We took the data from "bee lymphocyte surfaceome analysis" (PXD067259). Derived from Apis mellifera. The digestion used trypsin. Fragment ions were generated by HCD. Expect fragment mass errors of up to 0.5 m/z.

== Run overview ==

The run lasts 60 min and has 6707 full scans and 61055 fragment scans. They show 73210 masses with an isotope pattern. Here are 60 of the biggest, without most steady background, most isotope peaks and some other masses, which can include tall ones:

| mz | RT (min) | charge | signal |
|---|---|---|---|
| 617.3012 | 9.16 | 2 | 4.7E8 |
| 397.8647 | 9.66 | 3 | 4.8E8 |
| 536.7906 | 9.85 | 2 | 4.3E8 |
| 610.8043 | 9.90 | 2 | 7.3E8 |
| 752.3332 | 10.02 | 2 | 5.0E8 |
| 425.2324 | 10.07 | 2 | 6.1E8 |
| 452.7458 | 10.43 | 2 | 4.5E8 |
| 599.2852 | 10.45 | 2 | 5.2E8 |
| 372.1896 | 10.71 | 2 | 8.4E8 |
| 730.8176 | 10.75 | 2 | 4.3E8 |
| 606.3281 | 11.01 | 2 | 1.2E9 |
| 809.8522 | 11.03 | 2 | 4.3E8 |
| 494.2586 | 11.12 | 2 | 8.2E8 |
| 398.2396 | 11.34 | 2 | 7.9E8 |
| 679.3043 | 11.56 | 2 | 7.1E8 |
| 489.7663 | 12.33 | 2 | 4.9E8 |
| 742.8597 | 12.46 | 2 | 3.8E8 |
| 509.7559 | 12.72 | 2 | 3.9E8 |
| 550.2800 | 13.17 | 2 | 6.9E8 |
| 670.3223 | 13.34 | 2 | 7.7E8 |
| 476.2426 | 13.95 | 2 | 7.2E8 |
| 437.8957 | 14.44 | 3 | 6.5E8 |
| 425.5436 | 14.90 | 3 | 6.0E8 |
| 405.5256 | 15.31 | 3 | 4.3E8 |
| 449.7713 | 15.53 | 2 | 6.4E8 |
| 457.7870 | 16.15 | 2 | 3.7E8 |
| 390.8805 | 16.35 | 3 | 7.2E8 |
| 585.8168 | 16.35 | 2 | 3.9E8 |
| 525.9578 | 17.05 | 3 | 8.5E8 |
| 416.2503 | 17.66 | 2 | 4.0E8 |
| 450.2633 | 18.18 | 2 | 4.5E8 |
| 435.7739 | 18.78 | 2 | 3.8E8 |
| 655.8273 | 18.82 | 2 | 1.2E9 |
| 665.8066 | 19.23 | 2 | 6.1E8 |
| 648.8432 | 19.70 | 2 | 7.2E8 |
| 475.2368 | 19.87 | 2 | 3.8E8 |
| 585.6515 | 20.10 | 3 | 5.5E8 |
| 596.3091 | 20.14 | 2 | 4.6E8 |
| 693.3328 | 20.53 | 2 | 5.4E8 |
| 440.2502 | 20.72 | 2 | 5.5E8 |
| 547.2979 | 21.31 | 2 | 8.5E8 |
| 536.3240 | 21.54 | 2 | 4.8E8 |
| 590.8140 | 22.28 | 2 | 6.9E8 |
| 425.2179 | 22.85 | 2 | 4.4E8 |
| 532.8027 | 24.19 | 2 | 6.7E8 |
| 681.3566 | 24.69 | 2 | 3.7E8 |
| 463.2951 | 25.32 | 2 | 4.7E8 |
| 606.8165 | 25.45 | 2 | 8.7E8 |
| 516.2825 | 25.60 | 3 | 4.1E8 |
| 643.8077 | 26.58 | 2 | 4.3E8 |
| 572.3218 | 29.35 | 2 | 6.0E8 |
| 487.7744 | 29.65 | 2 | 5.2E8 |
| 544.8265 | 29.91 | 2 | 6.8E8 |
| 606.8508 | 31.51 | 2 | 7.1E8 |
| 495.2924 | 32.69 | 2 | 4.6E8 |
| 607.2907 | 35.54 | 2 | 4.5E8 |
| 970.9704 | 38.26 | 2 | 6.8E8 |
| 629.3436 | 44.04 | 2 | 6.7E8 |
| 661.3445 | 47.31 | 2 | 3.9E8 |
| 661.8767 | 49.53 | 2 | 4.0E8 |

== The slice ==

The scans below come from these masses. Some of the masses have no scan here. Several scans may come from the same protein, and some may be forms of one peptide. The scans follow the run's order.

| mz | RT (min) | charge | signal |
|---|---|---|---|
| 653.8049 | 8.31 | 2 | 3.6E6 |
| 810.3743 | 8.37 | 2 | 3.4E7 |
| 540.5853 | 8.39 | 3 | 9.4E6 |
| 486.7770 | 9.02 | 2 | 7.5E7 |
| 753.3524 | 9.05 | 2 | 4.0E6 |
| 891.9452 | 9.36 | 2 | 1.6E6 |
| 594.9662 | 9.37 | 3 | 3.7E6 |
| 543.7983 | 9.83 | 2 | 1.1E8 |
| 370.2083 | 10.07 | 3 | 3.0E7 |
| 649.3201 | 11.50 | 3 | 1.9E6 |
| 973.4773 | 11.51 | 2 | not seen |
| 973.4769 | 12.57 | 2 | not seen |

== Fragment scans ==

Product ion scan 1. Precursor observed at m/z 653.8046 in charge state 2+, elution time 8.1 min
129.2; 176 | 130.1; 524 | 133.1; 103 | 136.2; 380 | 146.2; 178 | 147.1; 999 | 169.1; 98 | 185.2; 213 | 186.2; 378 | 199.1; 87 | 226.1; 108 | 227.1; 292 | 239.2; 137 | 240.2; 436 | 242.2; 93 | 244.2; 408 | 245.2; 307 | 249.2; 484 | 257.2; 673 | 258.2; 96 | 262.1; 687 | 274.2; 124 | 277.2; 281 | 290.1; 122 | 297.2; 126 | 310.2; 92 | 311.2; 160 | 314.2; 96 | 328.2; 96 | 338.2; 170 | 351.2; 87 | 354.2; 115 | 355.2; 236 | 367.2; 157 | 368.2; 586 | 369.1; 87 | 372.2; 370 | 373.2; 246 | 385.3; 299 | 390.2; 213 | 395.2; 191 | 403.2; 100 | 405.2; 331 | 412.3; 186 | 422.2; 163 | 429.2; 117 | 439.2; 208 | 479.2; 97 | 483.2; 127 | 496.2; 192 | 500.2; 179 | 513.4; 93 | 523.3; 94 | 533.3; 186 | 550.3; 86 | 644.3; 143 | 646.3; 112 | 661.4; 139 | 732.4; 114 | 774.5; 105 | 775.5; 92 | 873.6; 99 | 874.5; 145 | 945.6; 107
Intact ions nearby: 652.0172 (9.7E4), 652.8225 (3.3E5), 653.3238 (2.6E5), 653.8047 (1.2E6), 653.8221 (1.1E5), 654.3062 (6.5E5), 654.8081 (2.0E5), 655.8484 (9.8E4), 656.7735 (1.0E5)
Possible identities:
1. YLQQQAGQQDQ | 0.99
Protein: Hexamerin 110 (Hex110, A0A7M6UMR7)
Fragment matches: 147.1 y1; 262.1 y2; 390.2 y3; 646.3 y6; 774.5 y7; 277.2 b2; 405.2 b3; 533.3 b4; 661.4 b5; 732.4 b6; 130.1 y1-NH3; 244.2 y2-H2O; 372.2 y3-H2O; 500.2 y4-H2O; 644.3 b5-NH3; 249.2 a2

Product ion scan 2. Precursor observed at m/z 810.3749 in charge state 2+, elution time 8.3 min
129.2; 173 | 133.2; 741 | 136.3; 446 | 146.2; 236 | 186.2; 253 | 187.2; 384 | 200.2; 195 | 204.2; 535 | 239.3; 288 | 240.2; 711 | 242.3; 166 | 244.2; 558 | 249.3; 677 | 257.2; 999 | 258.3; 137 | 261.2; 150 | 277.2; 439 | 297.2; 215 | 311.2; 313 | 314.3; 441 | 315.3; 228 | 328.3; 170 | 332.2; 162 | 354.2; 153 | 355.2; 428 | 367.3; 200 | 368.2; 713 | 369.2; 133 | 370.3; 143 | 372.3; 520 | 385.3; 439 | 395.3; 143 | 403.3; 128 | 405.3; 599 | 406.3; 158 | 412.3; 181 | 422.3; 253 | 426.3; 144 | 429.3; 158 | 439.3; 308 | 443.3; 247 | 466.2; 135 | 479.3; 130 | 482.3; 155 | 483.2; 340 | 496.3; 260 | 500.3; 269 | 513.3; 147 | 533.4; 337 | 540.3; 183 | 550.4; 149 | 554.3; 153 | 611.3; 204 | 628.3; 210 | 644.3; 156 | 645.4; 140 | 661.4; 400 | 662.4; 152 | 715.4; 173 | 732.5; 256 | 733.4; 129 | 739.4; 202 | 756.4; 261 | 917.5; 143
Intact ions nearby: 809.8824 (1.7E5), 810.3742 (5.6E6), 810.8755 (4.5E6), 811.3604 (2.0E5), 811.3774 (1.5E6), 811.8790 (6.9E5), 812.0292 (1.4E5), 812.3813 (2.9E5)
Relative to scan 1, this peptide measures about 313.14 Da heavier. Shared peaks include that scan's b2, b3, b4, b5 and b6.
Possible identities:
1. YLQQQAGQQDQQAN | 0.99
Protein: Hexamerin 110 (Hex110, A0A7M6UMR7)
Fragment matches: 133.2 y1; 204.2 y2; 332.2 y3; 277.2 b2; 405.3 b3; 533.4 b4; 661.4 b5; 732.5 b6; 917.5 b8; 186.2 y2-H2O; 314.3 y3-H2O; 443.3 y4-NH3; 644.3 b5-NH3; 715.4 b6-NH3; 249.3 a2; 406.3 b3 M+1; 662.4 b5 M+1; 733.4 b6 M+1

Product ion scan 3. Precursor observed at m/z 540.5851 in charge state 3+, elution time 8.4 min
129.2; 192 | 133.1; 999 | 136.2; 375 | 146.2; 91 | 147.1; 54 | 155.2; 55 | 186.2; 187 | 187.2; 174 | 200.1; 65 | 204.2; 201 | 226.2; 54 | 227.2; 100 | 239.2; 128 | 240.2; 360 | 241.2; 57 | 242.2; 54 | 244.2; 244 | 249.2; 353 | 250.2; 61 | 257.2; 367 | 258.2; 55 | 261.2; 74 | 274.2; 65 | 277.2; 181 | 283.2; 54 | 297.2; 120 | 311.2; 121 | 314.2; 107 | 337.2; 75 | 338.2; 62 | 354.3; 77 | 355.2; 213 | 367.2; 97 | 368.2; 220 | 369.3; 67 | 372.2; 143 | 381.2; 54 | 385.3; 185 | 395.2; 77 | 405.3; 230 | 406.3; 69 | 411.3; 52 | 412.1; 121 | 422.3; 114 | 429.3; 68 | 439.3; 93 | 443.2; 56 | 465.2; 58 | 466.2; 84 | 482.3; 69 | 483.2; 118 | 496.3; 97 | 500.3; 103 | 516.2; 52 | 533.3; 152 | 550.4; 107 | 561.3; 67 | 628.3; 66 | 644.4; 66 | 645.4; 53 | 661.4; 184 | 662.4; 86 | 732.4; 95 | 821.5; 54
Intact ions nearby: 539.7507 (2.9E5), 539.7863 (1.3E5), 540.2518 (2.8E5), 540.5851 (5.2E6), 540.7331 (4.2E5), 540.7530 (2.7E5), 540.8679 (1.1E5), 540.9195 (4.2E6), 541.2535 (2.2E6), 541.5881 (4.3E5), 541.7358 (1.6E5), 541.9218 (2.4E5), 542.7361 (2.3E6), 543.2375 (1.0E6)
The same neutral mass as scan 2, in a different charge state and at about the same time. The peaks in common include that scan's b2, b3, b4, b5, b6, y1 and y2.
Possible identities:
1. YLQQQAGQQDQQAN | 0.99
Protein: Hexamerin 110 (Hex110, A0A7M6UMR7)
Fragment matches: 133.1 y1; 204.2 y2; 277.2 b2; 405.3 b3; 533.3 b4; 661.4 b5; 732.4 b6; 395.2 b7++; 186.2 y2-H2O; 314.2 y3-H2O; 443.2 y4-NH3; 644.4 b5-NH3; 249.2 a2; 136.2 imm(Y); 406.3 b3 M+1; 662.4 b5 M+1

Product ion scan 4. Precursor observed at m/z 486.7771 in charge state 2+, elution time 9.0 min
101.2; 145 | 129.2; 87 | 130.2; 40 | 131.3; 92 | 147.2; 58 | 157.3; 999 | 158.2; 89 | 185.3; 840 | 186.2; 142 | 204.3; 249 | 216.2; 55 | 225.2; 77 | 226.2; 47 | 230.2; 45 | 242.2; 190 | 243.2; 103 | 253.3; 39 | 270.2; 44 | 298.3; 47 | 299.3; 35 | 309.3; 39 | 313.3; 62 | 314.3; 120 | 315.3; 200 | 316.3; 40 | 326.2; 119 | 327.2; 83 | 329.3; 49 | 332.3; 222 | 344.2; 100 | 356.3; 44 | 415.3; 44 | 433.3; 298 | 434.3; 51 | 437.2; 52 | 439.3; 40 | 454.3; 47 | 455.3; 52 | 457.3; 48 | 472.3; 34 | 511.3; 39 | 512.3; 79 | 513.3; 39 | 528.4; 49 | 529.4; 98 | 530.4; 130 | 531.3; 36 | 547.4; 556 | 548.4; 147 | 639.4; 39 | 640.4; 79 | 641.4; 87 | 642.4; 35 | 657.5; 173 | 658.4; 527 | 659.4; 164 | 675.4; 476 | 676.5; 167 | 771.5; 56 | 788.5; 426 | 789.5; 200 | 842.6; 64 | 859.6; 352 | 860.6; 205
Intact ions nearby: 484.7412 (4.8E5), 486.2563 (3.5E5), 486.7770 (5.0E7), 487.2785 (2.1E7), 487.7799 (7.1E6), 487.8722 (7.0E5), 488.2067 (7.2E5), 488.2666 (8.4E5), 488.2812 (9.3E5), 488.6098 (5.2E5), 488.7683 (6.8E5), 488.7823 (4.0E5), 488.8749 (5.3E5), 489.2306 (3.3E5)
Possible identities:
1. IAIQNTQGK | 0.99
Protein: Hexamerin 110 (Hex110, A0A7M6UMR7)
Fragment matches: 147.2 y1; 204.3 y2; 332.3 y3; 433.3 y4; 547.4 y5; 675.4 y6; 788.5 y7; 859.6 y8; 185.3 b2; 298.3 b3; 641.4 b6; 129.2 y1-H2O; 314.3 y3-H2O; 315.3 y3-NH3; 415.3 y4-H2O; 529.4 y5-H2O; 530.4 y5-NH3; 657.5 y6-H2O; 658.4 y6-NH3; 771.5 y7-NH3; 842.6 y8-NH3; 157.3 a2; 270.2 a3; 434.3 y4 M+1; 531.3 y5-NH3 M+1; 548.4 y5 M+1; 642.4 b6 M+1; 659.4 y6-NH3 M+1; 676.5 y6 M+1; 789.5 y7 M+1; 860.6 y8 M+1

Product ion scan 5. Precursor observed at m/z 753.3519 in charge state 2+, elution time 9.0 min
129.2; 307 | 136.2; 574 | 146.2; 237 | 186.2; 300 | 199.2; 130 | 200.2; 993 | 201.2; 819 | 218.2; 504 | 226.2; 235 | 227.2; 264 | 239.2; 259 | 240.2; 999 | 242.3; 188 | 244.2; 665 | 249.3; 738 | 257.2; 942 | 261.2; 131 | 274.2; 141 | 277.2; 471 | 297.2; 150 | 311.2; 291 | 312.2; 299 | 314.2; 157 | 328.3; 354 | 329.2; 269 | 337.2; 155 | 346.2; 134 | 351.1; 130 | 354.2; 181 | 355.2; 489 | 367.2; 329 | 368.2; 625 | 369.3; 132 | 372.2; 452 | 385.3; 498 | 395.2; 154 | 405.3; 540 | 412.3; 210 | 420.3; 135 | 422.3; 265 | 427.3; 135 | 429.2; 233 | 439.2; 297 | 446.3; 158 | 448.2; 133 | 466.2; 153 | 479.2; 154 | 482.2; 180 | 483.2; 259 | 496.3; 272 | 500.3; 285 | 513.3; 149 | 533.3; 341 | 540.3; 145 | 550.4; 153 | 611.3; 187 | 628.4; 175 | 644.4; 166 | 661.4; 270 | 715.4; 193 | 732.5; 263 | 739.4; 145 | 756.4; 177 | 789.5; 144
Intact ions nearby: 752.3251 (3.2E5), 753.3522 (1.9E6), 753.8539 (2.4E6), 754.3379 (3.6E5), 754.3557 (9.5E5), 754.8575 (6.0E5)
Compared with scan 3, the neutral mass is about 114.04 Da lighter. The peaks in common include scan 3's b2, b3, b4, b5 and b6.
Possible identities:
1. YLQQQAGQQDQQA | 0.99
Protein: Hexamerin 110 (Hex110, A0A7M6UMR7)
Fragment matches: 218.2 y2; 346.2 y3; 277.2 b2; 405.3 b3; 533.3 b4; 661.4 b5; 732.5 b6; 789.5 b7; 200.2 y2-H2O; 328.3 y3-H2O; 756.4 y7-H2O; 644.4 b5-NH3; 715.4 b6-NH3; 249.3 a2

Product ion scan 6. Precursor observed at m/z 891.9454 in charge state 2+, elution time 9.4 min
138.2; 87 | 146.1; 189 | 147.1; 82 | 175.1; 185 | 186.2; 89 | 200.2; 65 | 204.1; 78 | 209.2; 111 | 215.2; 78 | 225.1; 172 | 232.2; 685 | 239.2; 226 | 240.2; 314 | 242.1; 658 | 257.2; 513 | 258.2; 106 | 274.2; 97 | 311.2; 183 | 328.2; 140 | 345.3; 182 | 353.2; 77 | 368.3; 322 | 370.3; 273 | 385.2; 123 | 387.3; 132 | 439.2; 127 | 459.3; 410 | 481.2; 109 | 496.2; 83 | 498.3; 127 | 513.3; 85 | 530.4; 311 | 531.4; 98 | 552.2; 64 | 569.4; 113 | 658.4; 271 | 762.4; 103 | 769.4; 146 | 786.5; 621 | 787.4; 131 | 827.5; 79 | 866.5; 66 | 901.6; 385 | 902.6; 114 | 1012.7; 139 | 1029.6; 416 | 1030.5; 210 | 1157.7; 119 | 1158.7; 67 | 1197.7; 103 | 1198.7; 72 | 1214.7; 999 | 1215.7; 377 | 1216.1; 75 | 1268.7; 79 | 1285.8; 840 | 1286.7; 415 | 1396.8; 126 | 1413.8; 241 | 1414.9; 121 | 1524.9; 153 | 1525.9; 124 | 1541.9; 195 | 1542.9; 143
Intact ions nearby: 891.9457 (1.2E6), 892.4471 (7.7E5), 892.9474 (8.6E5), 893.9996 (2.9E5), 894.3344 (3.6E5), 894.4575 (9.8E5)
Possible identities:
1. LQQQAGQQDQQANIGR | 0.99
Protein: Hexamerin 110 (Hex110, A0A7M6UMR7)
Fragment matches: 175.1 y1; 232.2 y2; 345.3 y3; 459.3 y4; 530.4 y5; 658.4 y6; 786.5 y7; 901.6 y8; 1029.6 y9; 1157.7 y10; 1214.7 y11; 1285.8 y12; 1413.8 y13; 1541.9 y14; 242.1 b2; 370.3 b3; 498.3 b4; 569.4 b5; 215.2 y2-NH3; 328.2 y3-NH3; 513.3 y5-NH3; 769.4 y7-NH3; 1197.7 y11-NH3; 1268.7 y12-NH3; 1396.8 y13-NH3; 1524.9 y14-NH3; 762.4 y14-H2O++; 225.1 b2-NH3; 353.2 b3-NH3; 481.2 b4-NH3; 552.2 b5-NH3; 531.4 y5 M+1; 787.4 y7 M+1; 902.6 y8 M+1; 1030.5 y9 M+1; 1158.7 y10 M+1; 1198.7 y11-NH3 M+1; 1215.7 y11 M+1; 1286.7 y12 M+1; 1414.9 y13 M+1; 1525.9 y14-NH3 M+1; 1542.9 y14 M+1

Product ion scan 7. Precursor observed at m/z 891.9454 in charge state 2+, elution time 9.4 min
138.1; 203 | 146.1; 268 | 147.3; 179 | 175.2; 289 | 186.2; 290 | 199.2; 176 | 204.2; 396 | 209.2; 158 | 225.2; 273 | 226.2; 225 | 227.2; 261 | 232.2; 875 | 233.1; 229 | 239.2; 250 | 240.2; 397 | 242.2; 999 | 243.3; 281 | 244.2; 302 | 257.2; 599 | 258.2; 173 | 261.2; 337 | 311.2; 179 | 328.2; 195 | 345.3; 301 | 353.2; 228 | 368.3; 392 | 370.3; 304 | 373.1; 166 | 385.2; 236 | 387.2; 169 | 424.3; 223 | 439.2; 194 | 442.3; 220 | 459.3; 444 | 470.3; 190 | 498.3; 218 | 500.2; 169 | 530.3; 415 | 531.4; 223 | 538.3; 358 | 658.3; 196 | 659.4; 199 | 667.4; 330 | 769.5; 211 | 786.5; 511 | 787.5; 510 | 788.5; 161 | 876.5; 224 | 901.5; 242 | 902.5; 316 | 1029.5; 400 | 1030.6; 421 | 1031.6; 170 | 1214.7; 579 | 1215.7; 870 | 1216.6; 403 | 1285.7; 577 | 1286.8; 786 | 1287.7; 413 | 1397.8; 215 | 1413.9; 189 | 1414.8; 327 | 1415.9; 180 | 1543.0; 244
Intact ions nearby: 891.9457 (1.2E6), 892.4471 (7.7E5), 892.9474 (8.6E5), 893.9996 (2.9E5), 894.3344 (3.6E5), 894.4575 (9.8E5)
Same precursor as scan 6 and at about the same time. Recurring here: scan 6's y5, y6, y7, y8, y9, y11, y12 and y13.
Possible identities:
1. LQQQAGQQDQQANIGR | 0.99
Protein: Hexamerin 110 (Hex110, A0A7M6UMR7)
Fragment matches: 175.2 y1; 232.2 y2; 345.3 y3; 459.3 y4; 530.3 y5; 658.3 y6; 786.5 y7; 901.5 y8; 1029.5 y9; 1214.7 y11; 1285.7 y12; 1413.9 y13; 242.2 b2; 370.3 b3; 498.3 b4; 328.2 y3-NH3; 769.5 y7-NH3; 225.2 b2-NH3; 353.2 b3-NH3; 470.3 a4; 442.3 y4-NH3 or y8-H2O++

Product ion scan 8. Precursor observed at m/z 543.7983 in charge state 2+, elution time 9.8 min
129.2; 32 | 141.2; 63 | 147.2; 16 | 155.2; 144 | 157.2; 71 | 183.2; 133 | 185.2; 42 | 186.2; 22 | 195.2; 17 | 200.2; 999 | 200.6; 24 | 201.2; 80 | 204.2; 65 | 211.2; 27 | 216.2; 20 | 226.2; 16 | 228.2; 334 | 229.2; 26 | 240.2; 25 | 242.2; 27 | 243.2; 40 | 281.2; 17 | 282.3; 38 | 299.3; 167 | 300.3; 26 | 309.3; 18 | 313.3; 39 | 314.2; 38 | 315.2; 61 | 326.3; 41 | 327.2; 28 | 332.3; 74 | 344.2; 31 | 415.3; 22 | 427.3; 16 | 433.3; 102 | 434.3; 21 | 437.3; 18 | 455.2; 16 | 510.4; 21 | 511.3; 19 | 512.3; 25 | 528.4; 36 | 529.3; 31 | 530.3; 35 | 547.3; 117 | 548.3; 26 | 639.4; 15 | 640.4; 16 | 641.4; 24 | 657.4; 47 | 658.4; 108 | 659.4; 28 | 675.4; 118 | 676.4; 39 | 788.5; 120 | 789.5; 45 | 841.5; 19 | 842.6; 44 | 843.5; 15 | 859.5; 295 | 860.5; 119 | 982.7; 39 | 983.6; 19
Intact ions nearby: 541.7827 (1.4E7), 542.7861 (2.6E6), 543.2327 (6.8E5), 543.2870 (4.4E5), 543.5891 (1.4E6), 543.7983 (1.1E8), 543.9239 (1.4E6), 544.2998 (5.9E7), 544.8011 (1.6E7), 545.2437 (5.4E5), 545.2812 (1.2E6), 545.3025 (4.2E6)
Relative to scan 4, the neutral mass is about 114.04 Da heavier. Recurring here: scan 4's y1, y2, y3, y4, y5, y6, y7 and y8. Moved by the same mass: that scan's b2 to 299.3 (b3 here).
Possible identities:
1. NIAIQNTQGK | 0.99
Protein: Hexamerin 110 (Hex110, A0A7M6UMR7)
Fragment matches: 147.2 y1; 204.2 y2; 332.3 y3; 433.3 y4; 547.3 y5; 675.4 y6; 788.5 y7; 859.5 y8; 228.2 b2; 299.3 b3; 129.2 y1-H2O; 315.2 y3-NH3; 415.3 y4-H2O; 530.3 y5-NH3; 657.4 y6-H2O; 658.4 y6-NH3; 841.5 y8-H2O; 842.6 y8-NH3; 211.2 b2-NH3; 281.2 b3-H2O; 282.3 b3-NH3; 200.2 a2; 434.3 y4 M+1; 548.3 y5 M+1; 659.4 y6-NH3 M+1; 676.4 y6 M+1; 789.5 y7 M+1; 843.5 y8-NH3 M+1; 860.5 y8 M+1

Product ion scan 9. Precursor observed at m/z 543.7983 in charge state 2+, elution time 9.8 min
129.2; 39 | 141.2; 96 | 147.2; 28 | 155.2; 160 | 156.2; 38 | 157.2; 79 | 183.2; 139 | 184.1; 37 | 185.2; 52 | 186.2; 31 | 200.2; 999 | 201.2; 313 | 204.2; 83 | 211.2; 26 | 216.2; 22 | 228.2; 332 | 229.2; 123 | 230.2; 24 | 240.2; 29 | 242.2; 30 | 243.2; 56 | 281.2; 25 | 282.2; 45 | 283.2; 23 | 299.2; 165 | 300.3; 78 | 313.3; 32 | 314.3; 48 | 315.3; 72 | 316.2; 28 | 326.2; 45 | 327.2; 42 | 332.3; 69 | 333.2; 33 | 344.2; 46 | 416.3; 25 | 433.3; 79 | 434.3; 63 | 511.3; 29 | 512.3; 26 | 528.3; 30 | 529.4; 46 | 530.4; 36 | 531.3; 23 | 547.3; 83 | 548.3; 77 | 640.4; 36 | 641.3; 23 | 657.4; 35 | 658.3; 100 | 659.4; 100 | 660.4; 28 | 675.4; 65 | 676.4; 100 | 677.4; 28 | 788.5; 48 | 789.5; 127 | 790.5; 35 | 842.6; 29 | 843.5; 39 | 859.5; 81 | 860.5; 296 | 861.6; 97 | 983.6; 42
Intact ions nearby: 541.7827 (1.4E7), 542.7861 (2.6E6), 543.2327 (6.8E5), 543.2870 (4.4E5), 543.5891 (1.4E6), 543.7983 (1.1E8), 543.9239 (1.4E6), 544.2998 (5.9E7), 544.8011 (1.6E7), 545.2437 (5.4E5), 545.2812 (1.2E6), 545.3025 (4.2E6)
The same precursor as scan 8 and at about the same time. Shared peaks include scan 8's y1, y2, y3, y4, y5, y6, y7 and y8.
Possible identities:
1. NIAIQNTQGK | 0.99
Protein: Hexamerin 110 (Hex110, A0A7M6UMR7)
Fragment matches: 147.2 y1; 204.2 y2; 332.3 y3; 433.3 y4; 547.3 y5; 675.4 y6; 788.5 y7; 859.5 y8; 228.2 b2; 299.2 b3; 129.2 y1-H2O; 314.3 y3-H2O; 315.3 y3-NH3; 416.3 y4-NH3; 529.4 y5-H2O; 657.4 y6-H2O; 658.3 y6-NH3; 842.6 y8-NH3; 211.2 b2-NH3; 281.2 b3-H2O; 282.2 b3-NH3; 200.2 a2

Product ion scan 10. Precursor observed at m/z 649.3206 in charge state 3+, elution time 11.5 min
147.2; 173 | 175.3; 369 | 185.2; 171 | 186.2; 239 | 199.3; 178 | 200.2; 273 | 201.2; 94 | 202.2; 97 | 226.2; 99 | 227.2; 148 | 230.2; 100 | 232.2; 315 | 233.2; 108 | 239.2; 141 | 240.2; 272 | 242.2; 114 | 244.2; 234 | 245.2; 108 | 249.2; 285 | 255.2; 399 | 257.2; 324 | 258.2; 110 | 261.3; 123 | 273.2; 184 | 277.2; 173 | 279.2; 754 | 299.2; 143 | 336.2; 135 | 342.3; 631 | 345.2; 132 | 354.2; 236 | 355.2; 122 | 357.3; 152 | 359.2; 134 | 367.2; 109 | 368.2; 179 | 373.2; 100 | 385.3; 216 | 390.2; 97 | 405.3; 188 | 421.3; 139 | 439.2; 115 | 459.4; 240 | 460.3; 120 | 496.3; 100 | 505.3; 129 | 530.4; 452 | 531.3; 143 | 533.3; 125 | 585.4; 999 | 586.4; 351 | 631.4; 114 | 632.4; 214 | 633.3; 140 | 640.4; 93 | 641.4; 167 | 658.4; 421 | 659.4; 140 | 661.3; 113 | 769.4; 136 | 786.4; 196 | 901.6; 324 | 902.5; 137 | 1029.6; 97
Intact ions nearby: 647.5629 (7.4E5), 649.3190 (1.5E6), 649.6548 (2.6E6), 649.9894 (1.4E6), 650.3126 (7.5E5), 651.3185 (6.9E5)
Against scan 6, this peptide measures about 163.06 Da heavier. The peaks in common include scan 6's y2, y3, y4, y5, y6, y7, y8 and y9. Moved by the same mass: scan 6's b2 to 405.3 (b3 here), b3 to 533.3 (b4 here), b4 to 661.3 (b5 here).
Possible identities:
1. YLQQQAGQQDQQANIGR | 0.99
Protein: Hexamerin 110 (Hex110, A0A7M6UMR7)
Fragment matches: 175.3 y1; 232.2 y2; 345.2 y3; 459.4 y4; 230.2 y4++; 530.4 y5; 658.4 y6; 786.4 y7; 901.6 y8; 1029.6 y9; 277.2 b2; 405.3 b3; 533.3 b4; 661.3 b5; 640.4 y6-H2O; 641.4 y6-NH3; 769.4 y7-NH3; 249.2 a2; 531.3 y5 M+1; 659.4 y6 M+1; 902.5 y8 M+1

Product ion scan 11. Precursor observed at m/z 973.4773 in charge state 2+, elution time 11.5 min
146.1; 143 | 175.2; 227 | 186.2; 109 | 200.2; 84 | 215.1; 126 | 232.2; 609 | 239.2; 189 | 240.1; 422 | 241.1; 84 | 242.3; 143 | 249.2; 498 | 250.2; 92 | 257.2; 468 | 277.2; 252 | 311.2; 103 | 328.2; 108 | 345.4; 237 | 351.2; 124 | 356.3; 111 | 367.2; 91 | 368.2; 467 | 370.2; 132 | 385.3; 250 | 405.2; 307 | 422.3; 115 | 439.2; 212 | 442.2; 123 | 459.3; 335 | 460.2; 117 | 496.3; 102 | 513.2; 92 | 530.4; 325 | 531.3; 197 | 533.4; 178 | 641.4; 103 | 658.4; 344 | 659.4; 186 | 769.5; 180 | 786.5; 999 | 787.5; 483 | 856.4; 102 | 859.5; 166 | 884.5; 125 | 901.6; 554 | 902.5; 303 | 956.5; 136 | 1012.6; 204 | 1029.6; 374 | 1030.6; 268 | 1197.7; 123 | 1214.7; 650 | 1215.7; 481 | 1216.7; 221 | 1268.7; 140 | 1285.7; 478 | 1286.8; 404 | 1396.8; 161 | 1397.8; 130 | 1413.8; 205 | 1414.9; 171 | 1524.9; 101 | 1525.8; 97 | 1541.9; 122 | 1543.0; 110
The same neutral mass as scan 10, in a different charge state and at about the same time. Shared peaks include that scan's y2, y3, y4, y5, y6, y7, y8 and y9.
Possible identities:
1. YLQQQAGQQDQQANIGR | 0.99
Protein: Hexamerin 110 (Hex110, A0A7M6UMR7)
Fragment matches: 175.2 y1; 232.2 y2; 345.4 y3; 459.3 y4; 530.4 y5; 658.4 y6; 786.5 y7; 901.6 y8; 1029.6 y9; 1214.7 y11; 1285.7 y12; 1413.8 y13; 1541.9 y14; 277.2 b2; 405.2 b3; 533.4 b4; 215.1 y2-NH3; 328.2 y3-NH3; 641.4 y6-NH3; 769.5 y7-NH3; 884.5 y8-NH3; 1012.6 y9-NH3; 1197.7 y11-NH3; 1268.7 y12-NH3; 1396.8 y13-NH3; 1524.9 y14-NH3; 249.2 a2; 460.2 y4 M+1; 659.4 y6 M+1; 787.5 y7 M+1; 902.5 y8 M+1; 1030.6 y9 M+1; 1215.7 y11 M+1; 1286.8 y12 M+1; 1397.8 y13-NH3 M+1; 1414.9 y13 M+1; 1525.8 y14-NH3 M+1; 1543.0 y14 M+1

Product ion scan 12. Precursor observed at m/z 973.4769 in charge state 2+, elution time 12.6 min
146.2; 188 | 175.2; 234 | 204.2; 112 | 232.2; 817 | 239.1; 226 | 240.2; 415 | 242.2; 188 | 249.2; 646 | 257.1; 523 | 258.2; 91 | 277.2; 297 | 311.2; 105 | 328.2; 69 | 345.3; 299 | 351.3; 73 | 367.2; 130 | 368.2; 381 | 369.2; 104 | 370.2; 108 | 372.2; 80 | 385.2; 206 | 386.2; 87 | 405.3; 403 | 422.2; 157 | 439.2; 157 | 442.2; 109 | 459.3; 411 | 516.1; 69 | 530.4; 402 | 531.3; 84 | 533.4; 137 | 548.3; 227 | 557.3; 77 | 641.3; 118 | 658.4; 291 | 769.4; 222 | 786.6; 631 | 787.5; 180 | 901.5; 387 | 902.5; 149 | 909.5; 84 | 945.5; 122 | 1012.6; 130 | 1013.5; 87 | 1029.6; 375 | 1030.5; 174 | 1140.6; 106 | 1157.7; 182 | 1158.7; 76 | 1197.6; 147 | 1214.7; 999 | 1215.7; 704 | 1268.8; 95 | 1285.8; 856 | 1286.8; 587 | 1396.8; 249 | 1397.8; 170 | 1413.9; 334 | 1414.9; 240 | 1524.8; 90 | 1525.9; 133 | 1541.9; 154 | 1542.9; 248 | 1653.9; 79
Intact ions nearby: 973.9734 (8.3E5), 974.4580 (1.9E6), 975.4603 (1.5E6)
The same neutral mass as scan 10, at another charge. Recurring here: scan 10's y2, y3, y4, y5, y6, y7, y8 and y9.
Possible identities:
1. YLQQQAGQQDQQANIGR | 0.99
Protein: Hexamerin 110 (Hex110, A0A7M6UMR7)
Fragment matches: 175.2 y1; 232.2 y2; 345.3 y3; 459.3 y4; 530.4 y5; 658.4 y6; 786.6 y7; 901.5 y8; 1029.6 y9; 1157.7 y10; 1214.7 y11; 1285.8 y12; 1413.9 y13; 1541.9 y14; 277.2 b2; 405.3 b3; 533.4 b4; 328.2 y3-NH3; 769.4 y7-NH3; 1012.6 y9-NH3; 1140.6 y10-NH3; 1197.6 y11-NH3; 1268.8 y12-NH3; 1524.8 y14-NH3; 516.1 b4-NH3; 249.2 a2; 531.3 y5 M+1; 787.5 y7 M+1; 902.5 y8 M+1; 1013.5 y9-NH3 M+1; 1030.5 y9 M+1; 1158.7 y10 M+1; 1215.7 y11 M+1; 1286.8 y12 M+1; 1414.9 y13 M+1

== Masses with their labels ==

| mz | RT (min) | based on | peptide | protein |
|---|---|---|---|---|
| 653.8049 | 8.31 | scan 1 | YLQQQAGQQDQ | Hex110 |
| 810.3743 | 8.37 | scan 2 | YLQQQAGQQDQQAN | Hex110 |
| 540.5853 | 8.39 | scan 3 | YLQQQAGQQDQQAN | Hex110 |
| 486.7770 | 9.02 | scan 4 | IAIQNTQGK | Hex110 |
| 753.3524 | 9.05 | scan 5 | YLQQQAGQQDQQA | Hex110 |
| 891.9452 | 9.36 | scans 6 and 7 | LQQQAGQQDQQANIGR | Hex110 |
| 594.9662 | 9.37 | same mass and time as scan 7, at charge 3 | LQQQAGQQDQQANIGR | Hex110 |
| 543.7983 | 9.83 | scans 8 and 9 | NIAIQNTQGK | Hex110 |
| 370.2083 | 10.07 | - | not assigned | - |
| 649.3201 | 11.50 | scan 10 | YLQQQAGQQDQQANIGR | Hex110 |
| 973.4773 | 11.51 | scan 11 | YLQQQAGQQDQQANIGR | Hex110 |
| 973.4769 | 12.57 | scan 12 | YLQQQAGQQDQQANIGR | Hex110 |

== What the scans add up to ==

- Scans 1, 2, 3, 4, 5, 6, 7, 8, 9, 10, 11 and 12: 7 peptides of Hexamerin 110 (Hex110, A0A7M6UMR7). These scans cover residues 177-186 and 256-272 of its 1010 residues.